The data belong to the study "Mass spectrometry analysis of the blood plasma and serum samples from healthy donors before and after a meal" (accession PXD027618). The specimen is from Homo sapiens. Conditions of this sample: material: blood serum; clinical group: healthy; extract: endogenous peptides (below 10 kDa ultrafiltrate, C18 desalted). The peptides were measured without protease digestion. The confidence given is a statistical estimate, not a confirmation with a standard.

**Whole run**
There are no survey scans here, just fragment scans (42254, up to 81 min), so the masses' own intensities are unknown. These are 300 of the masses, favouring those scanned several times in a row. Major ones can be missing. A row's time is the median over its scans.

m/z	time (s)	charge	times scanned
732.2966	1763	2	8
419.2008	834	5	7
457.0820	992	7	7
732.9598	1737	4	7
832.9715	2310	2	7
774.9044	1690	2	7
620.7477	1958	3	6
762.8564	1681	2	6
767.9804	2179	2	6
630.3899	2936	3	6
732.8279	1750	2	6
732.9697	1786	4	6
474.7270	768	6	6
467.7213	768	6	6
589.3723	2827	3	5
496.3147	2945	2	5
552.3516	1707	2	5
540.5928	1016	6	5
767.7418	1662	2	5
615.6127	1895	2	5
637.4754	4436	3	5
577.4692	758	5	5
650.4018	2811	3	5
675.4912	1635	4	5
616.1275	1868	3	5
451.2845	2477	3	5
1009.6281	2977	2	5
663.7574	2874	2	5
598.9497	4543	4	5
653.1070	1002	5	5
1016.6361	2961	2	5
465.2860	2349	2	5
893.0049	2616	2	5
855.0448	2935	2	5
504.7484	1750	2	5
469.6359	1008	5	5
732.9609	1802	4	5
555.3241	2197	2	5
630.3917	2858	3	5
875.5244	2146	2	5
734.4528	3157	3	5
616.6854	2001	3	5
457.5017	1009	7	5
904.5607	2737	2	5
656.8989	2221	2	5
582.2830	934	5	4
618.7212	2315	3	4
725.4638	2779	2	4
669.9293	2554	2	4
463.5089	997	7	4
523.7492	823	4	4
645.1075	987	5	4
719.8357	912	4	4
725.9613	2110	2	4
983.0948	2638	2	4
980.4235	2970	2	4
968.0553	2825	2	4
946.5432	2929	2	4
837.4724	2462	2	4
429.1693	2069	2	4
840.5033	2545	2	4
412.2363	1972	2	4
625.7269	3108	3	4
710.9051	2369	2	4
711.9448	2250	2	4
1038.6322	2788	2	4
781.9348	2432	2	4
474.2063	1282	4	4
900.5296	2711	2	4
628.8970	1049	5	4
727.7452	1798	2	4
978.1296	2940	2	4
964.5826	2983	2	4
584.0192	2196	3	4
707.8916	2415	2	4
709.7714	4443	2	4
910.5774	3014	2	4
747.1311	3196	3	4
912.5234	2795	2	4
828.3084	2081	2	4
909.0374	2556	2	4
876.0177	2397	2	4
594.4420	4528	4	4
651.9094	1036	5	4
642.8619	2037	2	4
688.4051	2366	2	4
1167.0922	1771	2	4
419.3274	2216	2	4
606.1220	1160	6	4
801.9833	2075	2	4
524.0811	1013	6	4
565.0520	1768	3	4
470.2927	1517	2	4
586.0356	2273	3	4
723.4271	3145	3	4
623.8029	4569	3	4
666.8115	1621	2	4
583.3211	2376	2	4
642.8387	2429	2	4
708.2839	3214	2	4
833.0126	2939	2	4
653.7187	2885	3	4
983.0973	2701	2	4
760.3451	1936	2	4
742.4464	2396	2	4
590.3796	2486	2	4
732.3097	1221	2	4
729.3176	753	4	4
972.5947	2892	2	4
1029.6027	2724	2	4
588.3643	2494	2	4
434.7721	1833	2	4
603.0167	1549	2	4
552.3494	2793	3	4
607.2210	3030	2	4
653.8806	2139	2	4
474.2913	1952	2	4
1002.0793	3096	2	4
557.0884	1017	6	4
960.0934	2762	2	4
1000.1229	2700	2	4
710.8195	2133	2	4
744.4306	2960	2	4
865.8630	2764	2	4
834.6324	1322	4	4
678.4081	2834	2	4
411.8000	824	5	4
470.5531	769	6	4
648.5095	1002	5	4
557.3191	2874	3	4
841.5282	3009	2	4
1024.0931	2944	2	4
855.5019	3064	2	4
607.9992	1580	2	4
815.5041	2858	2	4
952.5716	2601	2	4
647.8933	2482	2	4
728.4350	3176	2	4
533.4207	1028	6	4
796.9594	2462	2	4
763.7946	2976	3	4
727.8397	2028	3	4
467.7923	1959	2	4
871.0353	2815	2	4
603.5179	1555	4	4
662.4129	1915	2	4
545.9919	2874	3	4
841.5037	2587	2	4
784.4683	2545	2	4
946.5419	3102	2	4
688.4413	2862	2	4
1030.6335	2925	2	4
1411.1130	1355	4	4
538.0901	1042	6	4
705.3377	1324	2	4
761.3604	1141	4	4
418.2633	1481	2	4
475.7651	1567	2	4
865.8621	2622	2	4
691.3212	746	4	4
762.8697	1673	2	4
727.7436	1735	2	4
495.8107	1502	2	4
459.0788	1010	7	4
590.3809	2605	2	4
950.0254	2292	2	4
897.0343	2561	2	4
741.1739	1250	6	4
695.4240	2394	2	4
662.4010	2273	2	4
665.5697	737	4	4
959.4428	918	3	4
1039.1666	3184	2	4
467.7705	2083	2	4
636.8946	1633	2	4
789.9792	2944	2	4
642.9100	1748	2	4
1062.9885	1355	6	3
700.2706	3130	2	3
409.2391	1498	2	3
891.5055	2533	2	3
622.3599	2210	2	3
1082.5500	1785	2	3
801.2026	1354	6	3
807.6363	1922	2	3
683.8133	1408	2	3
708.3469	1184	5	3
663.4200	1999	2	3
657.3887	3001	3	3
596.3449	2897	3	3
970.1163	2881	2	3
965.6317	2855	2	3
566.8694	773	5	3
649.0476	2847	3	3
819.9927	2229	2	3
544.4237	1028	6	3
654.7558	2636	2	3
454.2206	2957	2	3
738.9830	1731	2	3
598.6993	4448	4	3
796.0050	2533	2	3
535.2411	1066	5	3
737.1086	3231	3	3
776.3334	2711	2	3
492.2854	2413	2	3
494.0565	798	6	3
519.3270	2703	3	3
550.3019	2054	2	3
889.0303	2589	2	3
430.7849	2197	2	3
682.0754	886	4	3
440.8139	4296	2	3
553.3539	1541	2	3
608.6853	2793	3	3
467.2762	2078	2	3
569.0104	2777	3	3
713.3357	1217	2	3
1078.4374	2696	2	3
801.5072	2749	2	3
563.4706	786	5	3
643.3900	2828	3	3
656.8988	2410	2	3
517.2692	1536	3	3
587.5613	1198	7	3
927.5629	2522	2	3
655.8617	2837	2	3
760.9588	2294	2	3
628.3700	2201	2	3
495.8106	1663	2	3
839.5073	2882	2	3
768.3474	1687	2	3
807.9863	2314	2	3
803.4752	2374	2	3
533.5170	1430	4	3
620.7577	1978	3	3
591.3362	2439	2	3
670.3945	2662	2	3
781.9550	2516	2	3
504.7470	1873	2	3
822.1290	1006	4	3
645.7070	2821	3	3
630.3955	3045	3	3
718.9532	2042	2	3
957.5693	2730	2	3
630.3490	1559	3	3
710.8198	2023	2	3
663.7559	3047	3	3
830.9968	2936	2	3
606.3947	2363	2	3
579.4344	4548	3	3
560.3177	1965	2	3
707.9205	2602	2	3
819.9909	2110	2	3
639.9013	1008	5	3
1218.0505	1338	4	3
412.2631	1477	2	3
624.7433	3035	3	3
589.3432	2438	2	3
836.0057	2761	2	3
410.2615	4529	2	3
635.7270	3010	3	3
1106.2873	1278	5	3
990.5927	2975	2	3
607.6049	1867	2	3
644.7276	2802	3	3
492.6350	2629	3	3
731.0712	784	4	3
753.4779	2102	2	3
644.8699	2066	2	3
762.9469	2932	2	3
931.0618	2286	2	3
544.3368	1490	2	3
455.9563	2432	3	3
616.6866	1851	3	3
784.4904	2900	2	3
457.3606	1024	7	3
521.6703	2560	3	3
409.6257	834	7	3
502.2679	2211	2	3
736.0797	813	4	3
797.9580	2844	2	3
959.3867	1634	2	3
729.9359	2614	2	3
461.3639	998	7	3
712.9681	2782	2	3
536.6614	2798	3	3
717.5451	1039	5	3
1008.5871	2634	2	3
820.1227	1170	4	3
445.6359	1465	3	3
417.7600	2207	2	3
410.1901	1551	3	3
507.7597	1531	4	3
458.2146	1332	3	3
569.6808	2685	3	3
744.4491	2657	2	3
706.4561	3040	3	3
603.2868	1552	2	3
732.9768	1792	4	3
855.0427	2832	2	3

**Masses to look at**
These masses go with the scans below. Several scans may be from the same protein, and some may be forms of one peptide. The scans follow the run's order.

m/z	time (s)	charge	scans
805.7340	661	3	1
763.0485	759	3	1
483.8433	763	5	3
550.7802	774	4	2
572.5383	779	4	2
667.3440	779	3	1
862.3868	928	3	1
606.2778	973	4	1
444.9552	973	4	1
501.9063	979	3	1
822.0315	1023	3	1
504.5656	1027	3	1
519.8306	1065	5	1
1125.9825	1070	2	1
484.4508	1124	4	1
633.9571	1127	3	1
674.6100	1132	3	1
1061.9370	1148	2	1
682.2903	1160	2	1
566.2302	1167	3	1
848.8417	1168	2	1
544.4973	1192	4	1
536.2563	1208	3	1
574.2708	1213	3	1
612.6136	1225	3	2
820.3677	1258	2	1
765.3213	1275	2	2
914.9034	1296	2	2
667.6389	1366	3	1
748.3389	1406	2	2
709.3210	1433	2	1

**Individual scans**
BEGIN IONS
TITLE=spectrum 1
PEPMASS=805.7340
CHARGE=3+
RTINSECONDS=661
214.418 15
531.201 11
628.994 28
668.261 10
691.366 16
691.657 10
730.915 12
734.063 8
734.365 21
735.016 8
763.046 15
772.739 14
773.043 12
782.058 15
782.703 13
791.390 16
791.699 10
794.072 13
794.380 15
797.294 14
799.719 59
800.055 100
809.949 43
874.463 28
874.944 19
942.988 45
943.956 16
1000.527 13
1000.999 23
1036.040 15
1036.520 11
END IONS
Plausible peptides: {"AGSEADHEGTHSTKRGHAKSRPV": "highly likely"}
Protein: Fibrinogen alpha chain (FGA, P02671)
Peak labels: y13^2+ 730.915 | y15^2+ +GT 809.949 | y16^2+ +E 874.463 | y17^2+ +H 942.988 | y18^2+ +D 1000.527 | y19^2+ +A 1036.040 | y21^3+ +SE 763.046 | b6 531.201 | b7 +H 668.261 | b8 +E 797.294 | parent-H2O^3+ 799.719 | parent-NH3^3+ 800.055

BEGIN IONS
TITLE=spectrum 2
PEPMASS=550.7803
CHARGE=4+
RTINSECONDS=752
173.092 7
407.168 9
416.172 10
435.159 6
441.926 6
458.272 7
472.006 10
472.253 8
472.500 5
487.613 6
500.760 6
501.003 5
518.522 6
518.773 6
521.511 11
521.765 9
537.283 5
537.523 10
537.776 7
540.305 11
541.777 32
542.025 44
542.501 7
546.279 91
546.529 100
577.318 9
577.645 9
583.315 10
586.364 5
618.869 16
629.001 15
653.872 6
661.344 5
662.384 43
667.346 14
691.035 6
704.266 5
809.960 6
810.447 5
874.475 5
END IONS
Plausible peptides: {"EADHEGTHSTKRGHAKSRPV": "almost certain"}
Protein: Fibrinogen alpha chain (FGA, P02671)
Peak labels: y4 458.272 | y5 +K 586.364 | y11^2+ 618.869 | y12^2+ +S 662.384 | y12^3+ 441.926 | y13^3+ +H 487.613 | y15^2+ +GT 809.960 | y15^3+ 540.305 | y16^2+ +E 874.475 | y16^3+ 583.315 | y17^3+ +H 629.001 | y17^4+ 472.006 | y18^3+ +D 667.346 | y18^4+ 500.760 | y19^3+ +A 691.035 | y19^4+ 518.522 | y12-NH3^2+ 653.872 | b4-H2O 435.159 | a2 173.092 | parent-H2O^4+ 546.279 | parent-NH3^4+ 546.529 | y17^4+ M+1 472.253 | y17^4+ M+2 472.500 | y19^4+ M+1 518.773

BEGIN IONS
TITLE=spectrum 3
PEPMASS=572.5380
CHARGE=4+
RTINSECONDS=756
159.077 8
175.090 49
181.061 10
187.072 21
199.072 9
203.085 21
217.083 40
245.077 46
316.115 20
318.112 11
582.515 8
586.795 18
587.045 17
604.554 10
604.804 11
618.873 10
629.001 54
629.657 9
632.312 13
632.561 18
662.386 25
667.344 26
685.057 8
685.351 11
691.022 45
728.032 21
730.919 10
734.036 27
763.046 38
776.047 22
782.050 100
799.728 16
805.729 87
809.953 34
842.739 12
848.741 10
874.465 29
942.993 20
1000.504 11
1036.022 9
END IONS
Against scan 2, the neutral mass is about 87.03 Da heavier. Shared peaks include scan 2's y11^2+, y12^2+, y15^2+, y16^2+, y17^3+, y18^3+ and y19^3+.
Plausible peptides: {"SEADHEGTHSTKRGHAKSRPV": "highly likely"}
Protein: Fibrinogen alpha chain (FGA, P02671)
Peak labels: y11^2+ 618.873 | y12^2+ +S 662.386 | y13^2+ +H 730.919 | y15^2+ +GT 809.953 | y16^2+ +E 874.465 | y17^2+ +H 942.993 | y17^3+ 629.001 | y18^2+ +D 1000.504 | y18^3+ 667.344 | y19^2+ +A 1036.022 | y19^3+ 691.022 | y20^3+ +E 734.036 | b2 +SE 217.083 | b2-H2O 199.072 | parent^3+ 763.046 | EAD internal 316.115

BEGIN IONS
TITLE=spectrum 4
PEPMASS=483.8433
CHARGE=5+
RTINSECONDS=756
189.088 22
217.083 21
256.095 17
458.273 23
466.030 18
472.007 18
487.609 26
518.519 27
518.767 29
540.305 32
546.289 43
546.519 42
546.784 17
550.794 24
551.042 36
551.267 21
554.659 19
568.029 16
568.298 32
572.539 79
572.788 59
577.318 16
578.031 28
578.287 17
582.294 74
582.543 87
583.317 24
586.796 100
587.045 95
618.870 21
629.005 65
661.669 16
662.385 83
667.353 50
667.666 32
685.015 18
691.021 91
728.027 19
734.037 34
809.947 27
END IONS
Against scan 3, the neutral mass is about 128.06 Da heavier. Shared peaks include scan 3's y11^2+, y12^2+, y15^2+, y17^3+, y18^3+, y19^3+ and y20^3+.
Plausible peptides: {"AGSEADHEGTHSTKRGHAKSRPV": "highly likely"}
Protein: Fibrinogen alpha chain (FGA, P02671)
Peak labels: y4 458.273 | y11^2+ 618.870 | y12^2+ +S 662.385 | y13^3+ +H 487.609 | y15^2+ +GT 809.947 | y15^3+ 540.305 | y16^3+ +E 583.317 | y17^3+ +H 629.005 | y18^3+ +D 667.353 | y19^3+ +A 691.021 | y20^3+ +E 734.037

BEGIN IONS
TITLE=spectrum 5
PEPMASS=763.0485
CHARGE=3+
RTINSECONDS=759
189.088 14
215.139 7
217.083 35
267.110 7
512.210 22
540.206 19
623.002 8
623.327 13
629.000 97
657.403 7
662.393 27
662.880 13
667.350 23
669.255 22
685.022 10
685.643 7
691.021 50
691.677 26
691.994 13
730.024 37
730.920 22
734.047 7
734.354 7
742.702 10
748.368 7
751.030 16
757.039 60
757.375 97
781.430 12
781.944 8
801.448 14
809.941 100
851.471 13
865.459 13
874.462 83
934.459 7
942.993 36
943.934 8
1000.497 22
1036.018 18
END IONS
The same neutral mass as scan 3, in a different charge state and at about the same time. Recurring here: that scan's y12^2+, y13^2+, y15^2+, y16^2+, y17^2+, y18^2+, y19^2+ and y19^3+.
Plausible peptides: {"SEADHEGTHSTKRGHAKSRPV": "almost certain"}
Protein: Fibrinogen alpha chain (FGA, P02671)
Peak labels: y2 +PV 215.139 | y6 657.403 | y8 +GH 851.471 | y12^2+ 662.393 | y13^2+ +H 730.920 | y14^2+ +T 781.430 | y15^2+ +G 809.941 | y16^2+ +E 874.462 | y17^2+ +H 942.993 | y18^2+ +D 1000.497 | y19^2+ +A 1036.018 | y19^3+ 691.021 | b2 +SE 217.083 | b5 +ADH 540.206 | b6 +E 669.255 | y15-NH3^2+ 801.448 | y16-H2O^2+ 865.459 | a2 189.088 | a5 512.210 | parent-H2O^3+ 757.039 | parent-NH3^3+ 757.375 | HE internal 267.110

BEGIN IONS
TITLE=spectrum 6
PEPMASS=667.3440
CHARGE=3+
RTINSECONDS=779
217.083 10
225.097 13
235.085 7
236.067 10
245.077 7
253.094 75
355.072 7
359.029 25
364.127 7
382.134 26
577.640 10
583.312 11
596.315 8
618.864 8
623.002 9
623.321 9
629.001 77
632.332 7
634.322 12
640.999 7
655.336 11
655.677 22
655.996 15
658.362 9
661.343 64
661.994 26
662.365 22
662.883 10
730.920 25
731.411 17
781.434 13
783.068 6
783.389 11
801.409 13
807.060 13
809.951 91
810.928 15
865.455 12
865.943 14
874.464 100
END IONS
Against scan 2, this peptide measures about 200.08 Da lighter. Shared peaks include that scan's y11^2+, y15^2+, y16^2+, y16^3+ and y17^3+.
Plausible peptides: {"DHEGTHSTKRGHAKSRPV": "highly likely"}
Protein: Fibrinogen alpha chain (FGA, P02671)
Peak labels: y11^2+ 618.864 | y13^2+ +HS 730.920 | y14^2+ +T 781.434 | y15^2+ +G 809.951 | y16^2+ +E 874.464 | y16^3+ 583.312 | y17^3+ +H 629.001 | b2 +DH 253.094 | b3 +E 382.134 | y16-H2O^2+ 865.455 | y16-NH3^2+ 865.943 | b2-H2O 235.085 | b3-H2O 364.127 | a2 225.097 | parent-H2O^3+ 661.343

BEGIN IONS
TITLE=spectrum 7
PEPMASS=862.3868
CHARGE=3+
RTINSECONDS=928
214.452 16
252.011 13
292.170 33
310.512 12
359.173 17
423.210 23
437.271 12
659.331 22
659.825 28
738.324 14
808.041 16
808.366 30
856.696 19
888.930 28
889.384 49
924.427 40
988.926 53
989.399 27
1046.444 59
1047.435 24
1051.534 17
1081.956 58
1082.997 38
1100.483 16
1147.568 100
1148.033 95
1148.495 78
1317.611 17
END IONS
Plausible peptides: {"YKMADEAGSEADHEGTHSTKRGHA": "highly likely"}
Protein: Fibrinogen alpha chain (FGA, P02671)
Peak labels: y10 1051.534 | y12^2+ +HE 659.331 | y18^2+ 924.427 | y19^2+ +E 988.926 | y20^2+ +D 1046.444 | y21^2+ +A 1081.956 | y23^3+ +KM 808.041 | b2 +YK 292.170 | b3 +M 423.210 | b6 +ADE 738.324 | y15-NH3^2+ 808.366 | parent-NH3^3+ 856.696

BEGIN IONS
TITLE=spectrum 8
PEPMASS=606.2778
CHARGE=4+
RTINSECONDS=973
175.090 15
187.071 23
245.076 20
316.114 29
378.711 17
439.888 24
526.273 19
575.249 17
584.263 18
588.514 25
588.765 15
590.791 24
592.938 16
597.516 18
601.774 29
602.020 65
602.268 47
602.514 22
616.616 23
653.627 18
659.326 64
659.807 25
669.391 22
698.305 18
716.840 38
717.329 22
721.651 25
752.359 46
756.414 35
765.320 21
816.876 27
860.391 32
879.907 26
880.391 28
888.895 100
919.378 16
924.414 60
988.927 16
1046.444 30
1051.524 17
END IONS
Against scan 7, this peptide measures about 163.06 Da lighter. Recurring here: that scan's y10, y12^2+, y18^2+, y19^2+ and y20^2+.
Plausible peptides: {"KMADEAGSEADHEGTHSTKRGHA": "almost certain"}
Protein: Fibrinogen alpha chain (FGA, P02671)
Peak labels: y6 669.391 | y7 +S 756.414 | y7^2+ 378.711 | y10 +GTH 1051.524 | y10^2+ 526.273 | y11^2+ +E 590.791 | y12^2+ +H 659.326 | y12^3+ 439.888 | y13^2+ +D 716.840 | y14^2+ +A 752.359 | y15^2+ +E 816.876 | y16^2+ +S 860.391 | y17^2+ +G 888.895 | y17^3+ 592.938 | y18^2+ +A 924.414 | y18^3+ 616.616 | y19^2+ +E 988.927 | y20^2+ +D 1046.444 | y21^3+ +A 721.651 | b5 575.249 | b9 919.378 | b15^2+ 765.320 | y17-H2O^2+ 879.907 | y17-NH3^2+ 880.391 | parent-H2O^4+ 601.774 | parent-NH3^4+ 602.020 | AD internal 187.071 | DE internal 245.076 | ADE internal 316.114 | parent-NH3^4+ M+1 602.268 | parent-NH3^4+ M+2 602.514

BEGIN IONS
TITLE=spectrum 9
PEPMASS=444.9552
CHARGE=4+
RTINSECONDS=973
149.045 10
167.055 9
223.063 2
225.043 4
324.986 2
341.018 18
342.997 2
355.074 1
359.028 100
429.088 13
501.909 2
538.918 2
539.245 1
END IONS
Plausible peptides: {"GSEADHEGTHSTKRGHA": "about even"}
Protein: Fibrinogen alpha chain (FGA, P02671), if the peptide is right
Peak labels: y14^3+ 501.909

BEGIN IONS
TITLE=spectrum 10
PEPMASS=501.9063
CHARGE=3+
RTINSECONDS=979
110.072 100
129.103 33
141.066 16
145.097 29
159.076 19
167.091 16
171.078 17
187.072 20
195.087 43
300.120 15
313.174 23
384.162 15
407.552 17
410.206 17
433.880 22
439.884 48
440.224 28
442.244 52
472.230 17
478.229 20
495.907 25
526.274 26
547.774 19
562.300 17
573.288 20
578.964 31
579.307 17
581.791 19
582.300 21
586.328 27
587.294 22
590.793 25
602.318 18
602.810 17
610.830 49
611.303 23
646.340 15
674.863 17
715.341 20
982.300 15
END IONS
Against scan 8, the neutral mass is about 918.39 Da lighter. Shared peaks include that scan's y10^2+, y11^2+ and y12^3+.
Plausible peptides: {"ADHEGTHSTKRGHA": "about even"}
Protein: Fibrinogen alpha chain (FGA, P02671), if the peptide is right
Peak labels: y10^2+ 526.274 | y11^2+ +E 590.793 | y12^3+ +H 439.884 | y13^3+ +D 478.229 | b2 +AD 187.072 | y11-H2O^2+ 581.791 | a2 159.076 | parent-H2O^3+ 495.907 | immonium H 110.072

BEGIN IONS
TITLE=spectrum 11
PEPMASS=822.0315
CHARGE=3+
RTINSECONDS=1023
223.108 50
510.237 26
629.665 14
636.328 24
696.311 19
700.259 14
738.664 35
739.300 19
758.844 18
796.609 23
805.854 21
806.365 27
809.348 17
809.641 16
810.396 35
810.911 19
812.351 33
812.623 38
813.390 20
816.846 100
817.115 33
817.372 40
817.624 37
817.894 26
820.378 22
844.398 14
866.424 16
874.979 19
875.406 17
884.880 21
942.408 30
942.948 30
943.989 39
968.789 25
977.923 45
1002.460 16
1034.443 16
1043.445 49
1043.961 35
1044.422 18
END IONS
Plausible peptides: {"SYKMADEAGSEADHEGTHSTKRG": "about even"}
Protein: Fibrinogen alpha chain (FGA, P02671), if the peptide is right
Peak labels: y16^2+ 820.378 | y18^2+ +DE 942.408 | y19^2+ +A 977.923 | y20^2+ +M 1043.445 | y21^3+ +K 738.664 | b4 510.237 | y20-H2O^2+ 1034.443 | b20-NH3^2+ 1044.422 | a2 223.108

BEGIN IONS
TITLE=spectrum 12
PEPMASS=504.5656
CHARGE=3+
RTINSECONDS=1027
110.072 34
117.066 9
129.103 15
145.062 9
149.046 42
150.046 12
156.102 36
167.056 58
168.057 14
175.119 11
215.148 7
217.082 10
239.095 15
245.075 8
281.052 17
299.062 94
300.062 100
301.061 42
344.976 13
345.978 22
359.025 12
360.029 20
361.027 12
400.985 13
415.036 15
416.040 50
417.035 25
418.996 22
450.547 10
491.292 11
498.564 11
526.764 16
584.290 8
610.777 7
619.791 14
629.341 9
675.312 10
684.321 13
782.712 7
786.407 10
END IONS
Plausible peptides: {"GSEADHEGTHSTKR": "almost certain"}
Protein: Fibrinogen alpha chain (FGA, P02671)
Peak labels: y1 +R 175.119 | y4 +STK 491.292 | y7 +GTH 786.407 | y9^2+ +HE 526.764 | y10^2+ +D 584.290 | y11^2+ +A 619.791 | y12^2+ +E 684.321 | b2 +GS 145.062 | y12-H2O^2+ 675.312 | a2 117.066 | parent-H2O^3+ 498.564 | immonium H 110.072

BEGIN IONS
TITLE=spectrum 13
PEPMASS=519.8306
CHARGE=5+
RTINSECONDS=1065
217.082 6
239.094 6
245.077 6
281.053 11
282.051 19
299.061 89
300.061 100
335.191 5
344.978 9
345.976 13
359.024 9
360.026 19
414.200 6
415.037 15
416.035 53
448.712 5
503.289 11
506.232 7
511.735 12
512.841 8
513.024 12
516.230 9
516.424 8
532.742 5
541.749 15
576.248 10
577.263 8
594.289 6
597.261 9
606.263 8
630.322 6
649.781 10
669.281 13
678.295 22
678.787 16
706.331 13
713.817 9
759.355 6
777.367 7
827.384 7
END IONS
Plausible peptides: {"ESKSYKMADEAGSEADHEGTHSTK": "highly likely"}
Protein: Fibrinogen alpha chain (FGA, P02671)
Peak labels: y3 +STK 335.191 | y6 +GTH 630.322 | y7 +E 759.355 | y8^2+ +H 448.712 | y9^2+ +D 506.232 | y10^2+ +A 541.749 | y11^2+ +E 606.263 | y12^2+ +S 649.781 | y13^2+ +G 678.295 | y14^2+ +A 713.817 | b2 +ES 217.082 | y10-H2O^2+ 532.742 | y11-H2O^2+ 597.261 | y13-H2O^2+ 669.281 | b4-H2O 414.200 | b5-H2O 577.263 | b6-NH3 706.331 | b9-H2O^2+ 511.735 | b10-H2O^2+ 576.248 | parent-H2O^5+ 516.230 | parent-NH3^5+ 516.424

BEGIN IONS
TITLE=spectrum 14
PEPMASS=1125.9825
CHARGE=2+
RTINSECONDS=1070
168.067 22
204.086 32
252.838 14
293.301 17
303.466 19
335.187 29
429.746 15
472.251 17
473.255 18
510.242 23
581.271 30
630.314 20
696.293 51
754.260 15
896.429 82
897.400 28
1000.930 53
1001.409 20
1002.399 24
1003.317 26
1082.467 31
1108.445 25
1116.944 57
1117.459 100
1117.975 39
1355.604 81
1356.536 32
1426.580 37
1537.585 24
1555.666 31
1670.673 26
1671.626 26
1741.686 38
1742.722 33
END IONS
Plausible peptides: {"SYKMADEAGSEADHEGTHSTK": "almost certain"}
Protein: Fibrinogen alpha chain (FGA, P02671)
Peak labels: y3 +STK 335.187 | y4 +H 472.251 | y6 +GT 630.314 | y8 +HE 896.429 | y10 +AD 1082.467 | y13 +GSE 1355.604 | y15 +EA 1555.666 | y16 +D 1670.673 | y17 +A 1741.686 | y19^2+ +KM 1000.930 | b4 510.242 | b5 +A 581.271 | b6 +D 696.293 | b19^2+ 1002.399 | parent-NH3^2+ 1117.459

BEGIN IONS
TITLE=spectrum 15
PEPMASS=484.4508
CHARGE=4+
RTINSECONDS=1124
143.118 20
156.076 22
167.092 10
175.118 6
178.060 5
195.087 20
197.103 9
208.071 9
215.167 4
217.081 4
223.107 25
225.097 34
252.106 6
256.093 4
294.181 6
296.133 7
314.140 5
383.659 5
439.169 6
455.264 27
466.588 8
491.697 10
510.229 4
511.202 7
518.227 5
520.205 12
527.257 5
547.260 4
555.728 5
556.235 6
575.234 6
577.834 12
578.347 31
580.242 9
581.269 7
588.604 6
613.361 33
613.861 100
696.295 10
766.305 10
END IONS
Against scan 14, the neutral mass is about 316.18 Da lighter. Shared peaks include scan 14's b4, b5 and b6. Shifted by that mass: that scan's y4 to 156.076 (y1 here), y6 to 314.140 (y3 here), y8 to 580.242 (y5 here), y10 to 766.305 (y7 here).
Plausible peptides: {"SYKMADEAGSEADHEGTH": "almost certain"}
Protein: Fibrinogen alpha chain (FGA, P02671)
Peak labels: y1 +H 156.076 | y3 +GT 314.140 | y5 +HE 580.242 | y7 +AD 766.305 | y7^2+ 383.659 | y9^2+ +SE 491.697 | y10^2+ +G 520.205 | y11^2+ +A 555.728 | b4 510.229 | b5 +A 581.269 | b6 +D 696.295 | y3-H2O 296.133 | y8-H2O^2+ 439.169 | y10-H2O^2+ 511.202 | a2 223.107 | y11^2+ M+1 556.235

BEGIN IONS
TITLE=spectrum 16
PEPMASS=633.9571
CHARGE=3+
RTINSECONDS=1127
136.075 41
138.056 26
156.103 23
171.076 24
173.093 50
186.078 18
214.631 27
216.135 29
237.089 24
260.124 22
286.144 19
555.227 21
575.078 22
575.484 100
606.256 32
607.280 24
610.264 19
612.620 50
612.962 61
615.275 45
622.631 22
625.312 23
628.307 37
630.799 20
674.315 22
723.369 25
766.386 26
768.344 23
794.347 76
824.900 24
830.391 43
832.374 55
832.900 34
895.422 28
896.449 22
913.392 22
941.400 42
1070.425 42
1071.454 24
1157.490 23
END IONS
Plausible peptides: {"YNRGDSTFESKSYKM(+15.99)A": "almost certain"}
Protein: Fibrinogen alpha chain (FGA, P02671)
Peak labels: y2 +M(+15.99)A 237.089 | y5 +SYK 615.275 | y7 +SK 830.391 | b5 606.256 | b7 +ST 794.347 | b8 +F 941.400 | b9 +E 1070.425 | b10 +S 1157.490 | b13^2+ +KSY 768.344 | b14^2+ +K 832.374 | parent-CH4SO^3+ 612.620 | immonium Y 136.075

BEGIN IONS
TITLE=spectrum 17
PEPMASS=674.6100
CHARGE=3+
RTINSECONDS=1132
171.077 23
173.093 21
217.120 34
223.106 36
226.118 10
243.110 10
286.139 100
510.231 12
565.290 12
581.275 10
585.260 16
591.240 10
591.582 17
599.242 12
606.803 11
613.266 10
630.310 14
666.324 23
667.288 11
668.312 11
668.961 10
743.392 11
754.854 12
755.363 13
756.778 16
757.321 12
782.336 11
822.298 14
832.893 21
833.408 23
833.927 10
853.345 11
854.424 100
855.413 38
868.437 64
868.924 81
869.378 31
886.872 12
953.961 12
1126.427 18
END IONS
Compared with scan 15, this peptide measures about 87.03 Da heavier. The peaks in common include that scan's b4 and b5. Moved by the same mass, divided by the ion's charge: that scan's y1 to 243.110 (y2 here), y5 to 667.288 (y6 here), y7 to 853.345 (y8 here), y11^2+ to 599.242 (y12^2+ here).
Plausible peptides: {"SYKMADEAGSEADHEGTHS": "highly likely"}
Protein: Fibrinogen alpha chain (FGA, P02671)
Peak labels: y2 +HS 243.110 | y6 667.288 | y8 +AD 853.345 | y11 +GSE 1126.427 | y12^2+ +A 599.242 | b4 510.231 | b5 +A 581.275 | a2 223.106

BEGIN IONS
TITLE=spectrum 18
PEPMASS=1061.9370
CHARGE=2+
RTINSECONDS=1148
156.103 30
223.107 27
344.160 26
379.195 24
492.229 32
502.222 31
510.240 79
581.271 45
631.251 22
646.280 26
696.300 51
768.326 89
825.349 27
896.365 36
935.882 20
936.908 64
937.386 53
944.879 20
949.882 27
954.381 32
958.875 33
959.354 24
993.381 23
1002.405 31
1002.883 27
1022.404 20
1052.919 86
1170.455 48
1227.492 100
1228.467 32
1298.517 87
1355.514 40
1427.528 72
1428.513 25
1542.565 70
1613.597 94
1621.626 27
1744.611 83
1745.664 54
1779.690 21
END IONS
Against scan 17, the neutral mass is about 101.05 Da heavier. Shared peaks include that scan's b4 and b5. Moved by the same mass: scan 17's y2 to 344.160 (y3 here), y6 to 768.326 (y7 here), y8 to 954.381 (y9 here), y11 to 1227.492 (y12 here).
Plausible peptides: {"SYKMADEAGSEADHEGTHST": "almost certain"}
Protein: Fibrinogen alpha chain (FGA, P02671)
Peak labels: y3 +HST 344.160 | y5 +GT 502.222 | y7 +HE 768.326 | y9 +AD 954.381 | y11 +SE 1170.455 | y12 +G 1227.492 | y13 +A 1298.517 | y15 +DE 1542.565 | y16 +A 1613.597 | b3 +SYK 379.195 | b4 +M 510.240 | b5 +A 581.271 | b6 +D 696.300 | b7 +E 825.349 | b8 +A 896.365 | b13 1355.514 | b15 +HE 1621.626 | b17 +GT 1779.690 | b18^2+ +H 958.875 | b19^2+ +S 1002.405 | b4-H2O 492.229 | b10-H2O 1022.404 | b18-H2O^2+ 949.882 | b19-H2O^2+ 993.381 | a2 223.107 | parent-H2O^2+ 1052.919

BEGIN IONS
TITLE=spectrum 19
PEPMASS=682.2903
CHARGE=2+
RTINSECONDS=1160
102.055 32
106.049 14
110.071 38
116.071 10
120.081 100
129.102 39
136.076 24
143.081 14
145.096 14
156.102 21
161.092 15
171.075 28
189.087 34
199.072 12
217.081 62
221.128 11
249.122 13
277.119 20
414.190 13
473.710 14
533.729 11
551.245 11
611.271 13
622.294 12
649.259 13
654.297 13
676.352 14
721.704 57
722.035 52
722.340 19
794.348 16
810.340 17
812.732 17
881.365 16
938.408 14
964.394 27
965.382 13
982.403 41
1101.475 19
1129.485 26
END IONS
Plausible peptides: {"TSYNRGDSTFES": "almost certain"}
Protein: Fibrinogen alpha chain (FGA, P02671)
Peak labels: y1 +S 106.049 | b2 +TS 189.087 | b5 +YNR 622.294 | b7 +GD 794.348 | b8 +S 881.365 | b9 +T 982.403 | b10 +F 1129.485 | y2-H2O 217.081 | b2-H2O 171.075 | b9-H2O 964.394 | b9-NH3 965.382 | a2 161.092 | TF-CO internal 221.128 | TF internal 249.122 | FE internal 277.119 | immonium E 102.055 | immonium F 120.081 | immonium Y 136.076

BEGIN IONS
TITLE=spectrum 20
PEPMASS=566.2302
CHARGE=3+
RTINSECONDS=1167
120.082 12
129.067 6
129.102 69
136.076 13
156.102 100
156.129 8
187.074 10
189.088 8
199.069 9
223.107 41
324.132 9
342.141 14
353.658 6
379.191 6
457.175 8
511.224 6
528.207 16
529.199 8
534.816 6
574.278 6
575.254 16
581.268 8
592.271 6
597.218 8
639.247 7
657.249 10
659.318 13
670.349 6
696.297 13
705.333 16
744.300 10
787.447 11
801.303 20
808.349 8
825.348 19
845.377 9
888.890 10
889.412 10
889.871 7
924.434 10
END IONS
Compared with scan 17, the neutral mass is about 325.14 Da lighter. Shifted by that mass: that scan's y6 to 342.141 (y3 here), y8 to 528.207 (y5 here), y11 to 801.303 (y8 here).
Plausible peptides: {"SYKMADEAGSEADHEG": "almost certain"}
Protein: Fibrinogen alpha chain (FGA, P02671)
Peak labels: y3 +HEG 342.141 | y5 +AD 528.207 | y6 +E 657.249 | y8 +GS 801.303 | b7 825.348 | y2-H2O 187.074 | y3-H2O 324.132 | a2 223.107 | immonium Y 136.076

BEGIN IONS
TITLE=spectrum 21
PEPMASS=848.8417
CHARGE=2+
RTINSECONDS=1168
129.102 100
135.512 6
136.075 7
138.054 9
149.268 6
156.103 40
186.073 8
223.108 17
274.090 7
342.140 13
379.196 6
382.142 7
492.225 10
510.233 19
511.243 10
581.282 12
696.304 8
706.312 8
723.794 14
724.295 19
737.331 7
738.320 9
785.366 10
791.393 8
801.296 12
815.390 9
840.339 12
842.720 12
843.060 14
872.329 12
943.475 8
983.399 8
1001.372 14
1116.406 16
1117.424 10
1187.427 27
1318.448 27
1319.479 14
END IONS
Against scan 15, this peptide measures about 238.11 Da lighter. The peaks in common include that scan's b4, b5 and b6. Moved by the same mass: scan 15's y5 to 342.140 (y3 here).
Plausible peptides: {"SYKMADEAGSEADHEG": "almost certain"}
Protein: Fibrinogen alpha chain (FGA, P02671)
Peak labels: y3 +HEG 342.140 | y8 801.296 | y9 +A 872.329 | y10 +E 1001.372 | y11 +D 1116.406 | y12 +A 1187.427 | y14^2+ +KM 723.794 | b3 +SYK 379.196 | b4 +M 510.233 | b5 +A 581.282 | b6 +D 696.304 | b4-H2O 492.225 | a2 223.108 | parent-NH3^2+ 840.339 | immonium Y 136.075 | y14^2+ M+1 724.295

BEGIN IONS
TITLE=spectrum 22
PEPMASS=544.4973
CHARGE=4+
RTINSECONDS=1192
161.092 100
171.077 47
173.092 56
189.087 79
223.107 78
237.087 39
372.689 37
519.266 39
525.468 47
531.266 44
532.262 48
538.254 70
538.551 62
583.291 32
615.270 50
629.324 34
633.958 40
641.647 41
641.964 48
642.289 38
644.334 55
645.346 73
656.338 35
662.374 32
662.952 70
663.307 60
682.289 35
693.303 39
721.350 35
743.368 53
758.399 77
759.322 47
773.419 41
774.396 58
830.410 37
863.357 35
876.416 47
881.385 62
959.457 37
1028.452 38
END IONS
Against scan 16, this peptide measures about 275.11 Da heavier. Shared peaks include scan 16's y2, y5 and y7. Shifted by that mass: scan 16's b5 to 881.385 (b8 here).
Plausible peptides: {"STSYNRGDSTFESKSYKM(+15.99)A": "highly likely"}
Protein: Fibrinogen alpha chain (FGA, P02671)
Peak labels: y2 +M(+15.99)A 237.087 | y5 +SYK 615.270 | y6 +K 743.368 | y7 +S 830.410 | y8 +E 959.457 | y16^3+ 633.958 | b2 +ST 189.087 | b8 881.385 | y2-CH4SO 173.092 | b2-H2O 171.077 | b8-H2O 863.357 | a2 161.092

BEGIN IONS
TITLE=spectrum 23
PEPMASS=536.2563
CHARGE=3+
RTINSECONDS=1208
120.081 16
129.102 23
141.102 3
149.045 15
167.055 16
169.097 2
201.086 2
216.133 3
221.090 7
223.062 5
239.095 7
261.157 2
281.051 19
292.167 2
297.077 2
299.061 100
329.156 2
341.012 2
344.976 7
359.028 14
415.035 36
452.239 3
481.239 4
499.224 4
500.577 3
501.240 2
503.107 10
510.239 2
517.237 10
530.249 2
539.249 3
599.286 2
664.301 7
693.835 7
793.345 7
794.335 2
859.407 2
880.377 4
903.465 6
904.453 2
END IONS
Plausible peptides: {"RGDSTFESKSYKMA": "almost certain"}
Protein: Fibrinogen alpha chain (FGA, P02671)
Peak labels: y5 599.286 | b3 +RGD 329.156 | b5 +ST 517.237 | b6 +F 664.301 | b7 +E 793.345 | b8 +S 880.377 | b12^2+ 693.835 | b5-H2O 499.224 | b10-H2O^2+ 539.249 | parent-H2O^3+ 530.249 | immonium F 120.081

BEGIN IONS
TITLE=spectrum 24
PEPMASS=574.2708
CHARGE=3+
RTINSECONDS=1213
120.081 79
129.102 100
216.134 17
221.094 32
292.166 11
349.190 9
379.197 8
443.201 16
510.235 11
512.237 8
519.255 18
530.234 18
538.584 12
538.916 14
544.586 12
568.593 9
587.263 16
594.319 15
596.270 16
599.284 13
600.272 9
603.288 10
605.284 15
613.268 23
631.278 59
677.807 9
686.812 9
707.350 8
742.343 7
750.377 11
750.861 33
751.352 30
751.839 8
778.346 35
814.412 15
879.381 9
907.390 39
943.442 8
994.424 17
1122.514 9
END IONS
Relative to scan 23, the neutral mass is about 114.04 Da heavier. Recurring here: that scan's y5. Moved by the same mass: scan 23's b3 to 443.201 (b4 here), b5 to 631.278 (b6 here), b6 to 778.346 (b7 here), b7 to 907.390 (b8 here), b8 to 994.424 (b9 here).
Plausible peptides: {"NRGDSTFESKSYKMA": "almost certain"}
Protein: Fibrinogen alpha chain (FGA, P02671)
Peak labels: y2 +MA 221.094 | y3 +K 349.190 | y5 +SY 599.284 | y7 +SK 814.412 | y8 +E 943.442 | b4 443.201 | b5 +S 530.234 | b6 +T 631.278 | b7 +F 778.346 | b8 +E 907.390 | b9 +S 994.424 | b10 +K 1122.514 | b11^2+ +S 605.284 | b12^2+ +Y 686.812 | b13^2+ +K 750.861 | b6-H2O 613.268 | b11-H2O^2+ 596.270 | b12-H2O^2+ 677.807 | b13-NH3^2+ 742.343 | a6 603.288 | parent-NH3^3+ 568.593 | SK internal 216.134 | YK internal 292.166 | KSY internal 379.197 | SYKM internal 510.235 | immonium F 120.081

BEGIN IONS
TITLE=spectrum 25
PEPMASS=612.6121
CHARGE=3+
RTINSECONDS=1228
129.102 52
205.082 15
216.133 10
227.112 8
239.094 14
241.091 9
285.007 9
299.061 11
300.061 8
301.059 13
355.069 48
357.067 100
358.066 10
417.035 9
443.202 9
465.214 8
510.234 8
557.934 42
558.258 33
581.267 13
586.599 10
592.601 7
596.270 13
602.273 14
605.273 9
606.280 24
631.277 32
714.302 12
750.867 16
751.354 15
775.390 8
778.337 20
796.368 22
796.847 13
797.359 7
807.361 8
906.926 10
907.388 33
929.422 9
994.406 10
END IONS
Compared with scan 24, this peptide measures about 115.02 Da heavier. Recurring here: that scan's b4, b6, b7, b8, b9, b11^2+ and b13^2+. Moved by the same mass: scan 24's y5 to 714.302 (y6 here), y7 to 929.422 (y8 here).
Plausible peptides: {"NRGDSTFESKSYKMAD": "almost certain"}
Protein: Fibrinogen alpha chain (FGA, P02671)
Peak labels: y2 +AD 205.082 | y6 714.302 | y8 +SK 929.422 | y8^2+ 465.214 | b4 443.202 | b6 +ST 631.277 | b7 +F 778.337 | b8 +E 907.388 | b9 +S 994.406 | b11^2+ +KS 605.273 | b13^2+ +YK 750.867 | b11-H2O^2+ 596.270 | b14-H2O^2+ 807.361 | SYKM internal 510.234

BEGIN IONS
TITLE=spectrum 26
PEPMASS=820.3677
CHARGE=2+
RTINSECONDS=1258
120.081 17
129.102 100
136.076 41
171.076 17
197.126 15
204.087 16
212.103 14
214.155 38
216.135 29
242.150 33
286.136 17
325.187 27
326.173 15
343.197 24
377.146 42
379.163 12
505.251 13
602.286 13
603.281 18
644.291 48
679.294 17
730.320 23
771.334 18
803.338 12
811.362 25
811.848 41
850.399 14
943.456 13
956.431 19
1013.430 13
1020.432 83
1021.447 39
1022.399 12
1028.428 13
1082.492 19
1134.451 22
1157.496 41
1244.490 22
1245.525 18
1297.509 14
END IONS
Plausible peptides: {"QLTYNPDESSKPNM(+15.99)": "highly likely", "QLTYNPDESSKP(+15.99)NM": "less likely"}
The site of the modification is ambiguous.
Protein: Fibrinogen gamma chain (FGG, P02679)
Peak labels for the leading candidate: y3 +PNM(+15.99) 377.146 | y4 +K 505.251 | y6 +SS 679.294 | y9 +PDE 1020.432 | y10 +N 1134.451 | b2 +QL 242.150 | b3 +T 343.197 | y9-CH4SO 956.431 | b3-H2O 325.187 | b3-NH3 326.173 | b5-H2O 602.286 | b5-NH3 603.281 | a2 214.155 | parent-H2O^2+ 811.362 | parent-NH3^2+ 811.848 | NP internal 212.103 | SK internal 216.135 | TYN internal 379.163 | PDESSK internal 644.291 | immonium Y 136.076

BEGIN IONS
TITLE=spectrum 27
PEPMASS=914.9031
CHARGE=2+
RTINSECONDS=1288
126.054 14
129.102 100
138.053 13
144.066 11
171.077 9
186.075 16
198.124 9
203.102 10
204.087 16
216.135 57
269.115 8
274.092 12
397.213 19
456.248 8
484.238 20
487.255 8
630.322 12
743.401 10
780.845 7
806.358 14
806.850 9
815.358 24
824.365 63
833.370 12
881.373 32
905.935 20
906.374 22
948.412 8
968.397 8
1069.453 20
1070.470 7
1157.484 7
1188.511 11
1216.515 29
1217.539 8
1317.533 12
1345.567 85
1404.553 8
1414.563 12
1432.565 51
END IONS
Plausible peptides: {"STSYNRGDSTFESKSY": "almost certain"}
Protein: Fibrinogen alpha chain (FGA, P02671)
Peak labels: y2 +SY 269.115 | y3 +K 397.213 | y4 +S 484.238 | y8 948.412 | b8 881.373 | b9 +S 968.397 | b10 +T 1069.453 | b11 +F 1216.515 | b12 +E 1345.567 | b14^2+ +SK 780.845 | b15^2+ +S 824.365 | b2-H2O 171.077 | b13-H2O 1414.563 | b15-H2O^2+ 815.358 | parent-NH3^2+ 906.374 | SK-H2O internal 198.124 | SK internal 216.135

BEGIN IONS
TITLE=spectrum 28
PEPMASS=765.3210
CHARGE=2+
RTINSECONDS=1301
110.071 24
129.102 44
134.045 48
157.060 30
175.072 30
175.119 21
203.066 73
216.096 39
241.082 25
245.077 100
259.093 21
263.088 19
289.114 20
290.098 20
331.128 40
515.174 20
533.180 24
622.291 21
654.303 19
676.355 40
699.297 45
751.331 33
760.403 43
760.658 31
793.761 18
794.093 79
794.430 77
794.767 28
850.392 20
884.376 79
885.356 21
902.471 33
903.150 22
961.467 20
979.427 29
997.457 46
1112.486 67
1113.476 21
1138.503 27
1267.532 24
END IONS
Plausible peptides: {"SDSQDLGQHGLEED": "almost certain"}
Protein: Serglycin (SRGN, P10124)
Peak labels: y1 +D 134.045 | y2 +E 263.088 | y6 699.297 | y8 +GQ 884.376 | y9 +L 997.457 | y10 +D 1112.486 | b2 +SD 203.066 | b3 +S 290.098 | b5 +QD 533.180 | b11 1138.503 | b12 +E 1267.532 | y2-H2O 245.077 | b5-H2O 515.174 | a2 175.072 | SQ internal 216.096 | EE-H2O internal 241.082 | EE internal 259.093 | immonium H 110.071

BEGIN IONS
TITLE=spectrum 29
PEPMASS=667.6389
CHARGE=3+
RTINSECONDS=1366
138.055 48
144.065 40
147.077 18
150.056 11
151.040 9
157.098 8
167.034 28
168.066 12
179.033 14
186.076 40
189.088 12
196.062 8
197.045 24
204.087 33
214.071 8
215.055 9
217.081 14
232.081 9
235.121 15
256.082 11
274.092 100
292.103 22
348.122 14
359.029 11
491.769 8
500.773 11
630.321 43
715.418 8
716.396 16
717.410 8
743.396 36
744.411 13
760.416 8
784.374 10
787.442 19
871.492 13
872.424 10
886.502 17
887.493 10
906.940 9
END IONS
Plausible peptides: {"TSYNRGDSTFESKSYKM": "about even"}
Protein: Fibrinogen alpha chain (FGA, P02671), if the peptide is right
Peak labels: y1 +M 150.056 | y7 872.424 | b2 +TS 189.088

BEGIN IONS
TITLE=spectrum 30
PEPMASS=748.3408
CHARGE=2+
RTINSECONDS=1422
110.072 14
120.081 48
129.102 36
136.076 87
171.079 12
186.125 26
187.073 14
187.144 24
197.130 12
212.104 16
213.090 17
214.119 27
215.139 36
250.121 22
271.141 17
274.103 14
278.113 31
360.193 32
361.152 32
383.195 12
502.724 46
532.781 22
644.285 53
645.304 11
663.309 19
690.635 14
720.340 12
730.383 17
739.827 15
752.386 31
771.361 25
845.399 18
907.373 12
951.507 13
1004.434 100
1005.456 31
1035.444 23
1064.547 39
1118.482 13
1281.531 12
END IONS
Plausible peptides: {"LTYNPDESSKPNM": "almost certain"}
Protein: Fibrinogen gamma chain (FGG, P02679)
Peak labels: y3 +PNM 361.152 | y6 +SSK 663.309 | y8 +DE 907.373 | y9 +P 1004.434 | y9^2+ 502.724 | y10 +N 1118.482 | y11 +Y 1281.531 | b2 +LT 215.139 | y6-H2O 645.304 | b2-H2O 197.130 | b3-H2O 360.193 | a2 187.144 | parent-NH3^2+ 739.827 | NP internal 212.104 | YN internal 278.113 | PDESSK internal 644.285 | immonium Y 136.076

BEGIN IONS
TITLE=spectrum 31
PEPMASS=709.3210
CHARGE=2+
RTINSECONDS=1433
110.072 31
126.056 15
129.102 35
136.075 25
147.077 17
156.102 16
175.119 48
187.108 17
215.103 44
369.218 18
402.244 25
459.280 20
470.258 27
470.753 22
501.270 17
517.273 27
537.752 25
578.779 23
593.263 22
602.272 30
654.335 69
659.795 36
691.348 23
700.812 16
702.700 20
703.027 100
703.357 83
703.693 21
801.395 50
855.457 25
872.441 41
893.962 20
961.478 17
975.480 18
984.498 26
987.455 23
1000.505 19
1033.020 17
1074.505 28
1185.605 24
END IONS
Plausible peptides: {"VDESDAFHDNLR": "almost certain"}
Protein: Serglycin (SRGN, P10124)
Peak labels: y1 +R 175.119 | y3 +NL 402.244 | y4 +D 517.273 | y5 +H 654.335 | y6 +F 801.395 | y7 +A 872.441 | y8 +D 987.455 | y9 +S 1074.505 | y9^2+ 537.752 | y10^2+ +E 602.272 | y11^2+ +D 659.795 | b2 +VD 215.103 | y10-H2O^2+ 593.263 | a2 187.108 | parent-NH3^2+ 700.812 | immonium H 110.072

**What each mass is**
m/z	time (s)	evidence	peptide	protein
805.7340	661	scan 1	AGSEADHEGTHSTKRGHAKSRPV	FGA
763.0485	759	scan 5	SEADHEGTHSTKRGHAKSRPV	FGA
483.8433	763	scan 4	AGSEADHEGTHSTKRGHAKSRPV	FGA
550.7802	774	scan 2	EADHEGTHSTKRGHAKSRPV	FGA
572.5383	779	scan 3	SEADHEGTHSTKRGHAKSRPV	FGA
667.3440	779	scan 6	DHEGTHSTKRGHAKSRPV	FGA
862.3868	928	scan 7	YKMADEAGSEADHEGTHSTKRGHA	FGA
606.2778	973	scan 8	KMADEAGSEADHEGTHSTKRGHA	FGA
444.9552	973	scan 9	GSEADHEGTHSTKRGHA (uncertain)	FGA, if the peptide is right
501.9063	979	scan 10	ADHEGTHSTKRGHA (uncertain)	FGA, if the peptide is right
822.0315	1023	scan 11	SYKMADEAGSEADHEGTHSTKRG (uncertain)	FGA, if the peptide is right
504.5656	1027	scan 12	GSEADHEGTHSTKR	FGA
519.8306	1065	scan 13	ESKSYKMADEAGSEADHEGTHSTK	FGA
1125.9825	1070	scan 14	SYKMADEAGSEADHEGTHSTK	FGA
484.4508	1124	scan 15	SYKMADEAGSEADHEGTH	FGA
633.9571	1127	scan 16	YNRGDSTFESKSYKM(+15.99)A	FGA
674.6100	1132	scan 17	SYKMADEAGSEADHEGTHS	FGA
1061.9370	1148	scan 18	SYKMADEAGSEADHEGTHST	FGA
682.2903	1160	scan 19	TSYNRGDSTFES	FGA
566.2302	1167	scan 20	SYKMADEAGSEADHEG	FGA
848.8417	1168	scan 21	SYKMADEAGSEADHEG	FGA
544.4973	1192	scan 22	STSYNRGDSTFESKSYKM(+15.99)A	FGA
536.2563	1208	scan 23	RGDSTFESKSYKMA	FGA
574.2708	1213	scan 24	NRGDSTFESKSYKMA	FGA
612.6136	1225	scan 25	NRGDSTFESKSYKMAD	FGA
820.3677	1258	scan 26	QLTYNPDESSKPNM(+15.99) (site uncertain)	FGG
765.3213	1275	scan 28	SDSQDLGQHGLEED	SRGN
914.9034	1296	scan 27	STSYNRGDSTFESKSY	FGA
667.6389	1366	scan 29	TSYNRGDSTFESKSYKM (uncertain)	FGA, if the peptide is right
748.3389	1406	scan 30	LTYNPDESSKPNM	FGG
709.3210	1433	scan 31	VDESDAFHDNLR	SRGN

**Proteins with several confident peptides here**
- Scans 1, 2, 3, 4, 5, 6, 7, 8, 12, 13, 14, 15, 16, 17, 18, 19, 20, 21, 22, 23, 24, 25 and 27: 20 peptides of Fibrinogen alpha chain (FGA, P02671). These scans cover residues 586-629 of its 866 residues. Scans 9, 10, 11 and 29 may belong here too.
- Scans 26 and 30: 2 peptides of Fibrinogen gamma chain (FGG, P02679). These scans cover residues 91-104 of its 453 residues.
- Scans 28 and 31: 2 peptides of Serglycin (SRGN, P10124). These scans cover residues 123-134 and 142-155 of its 158 residues.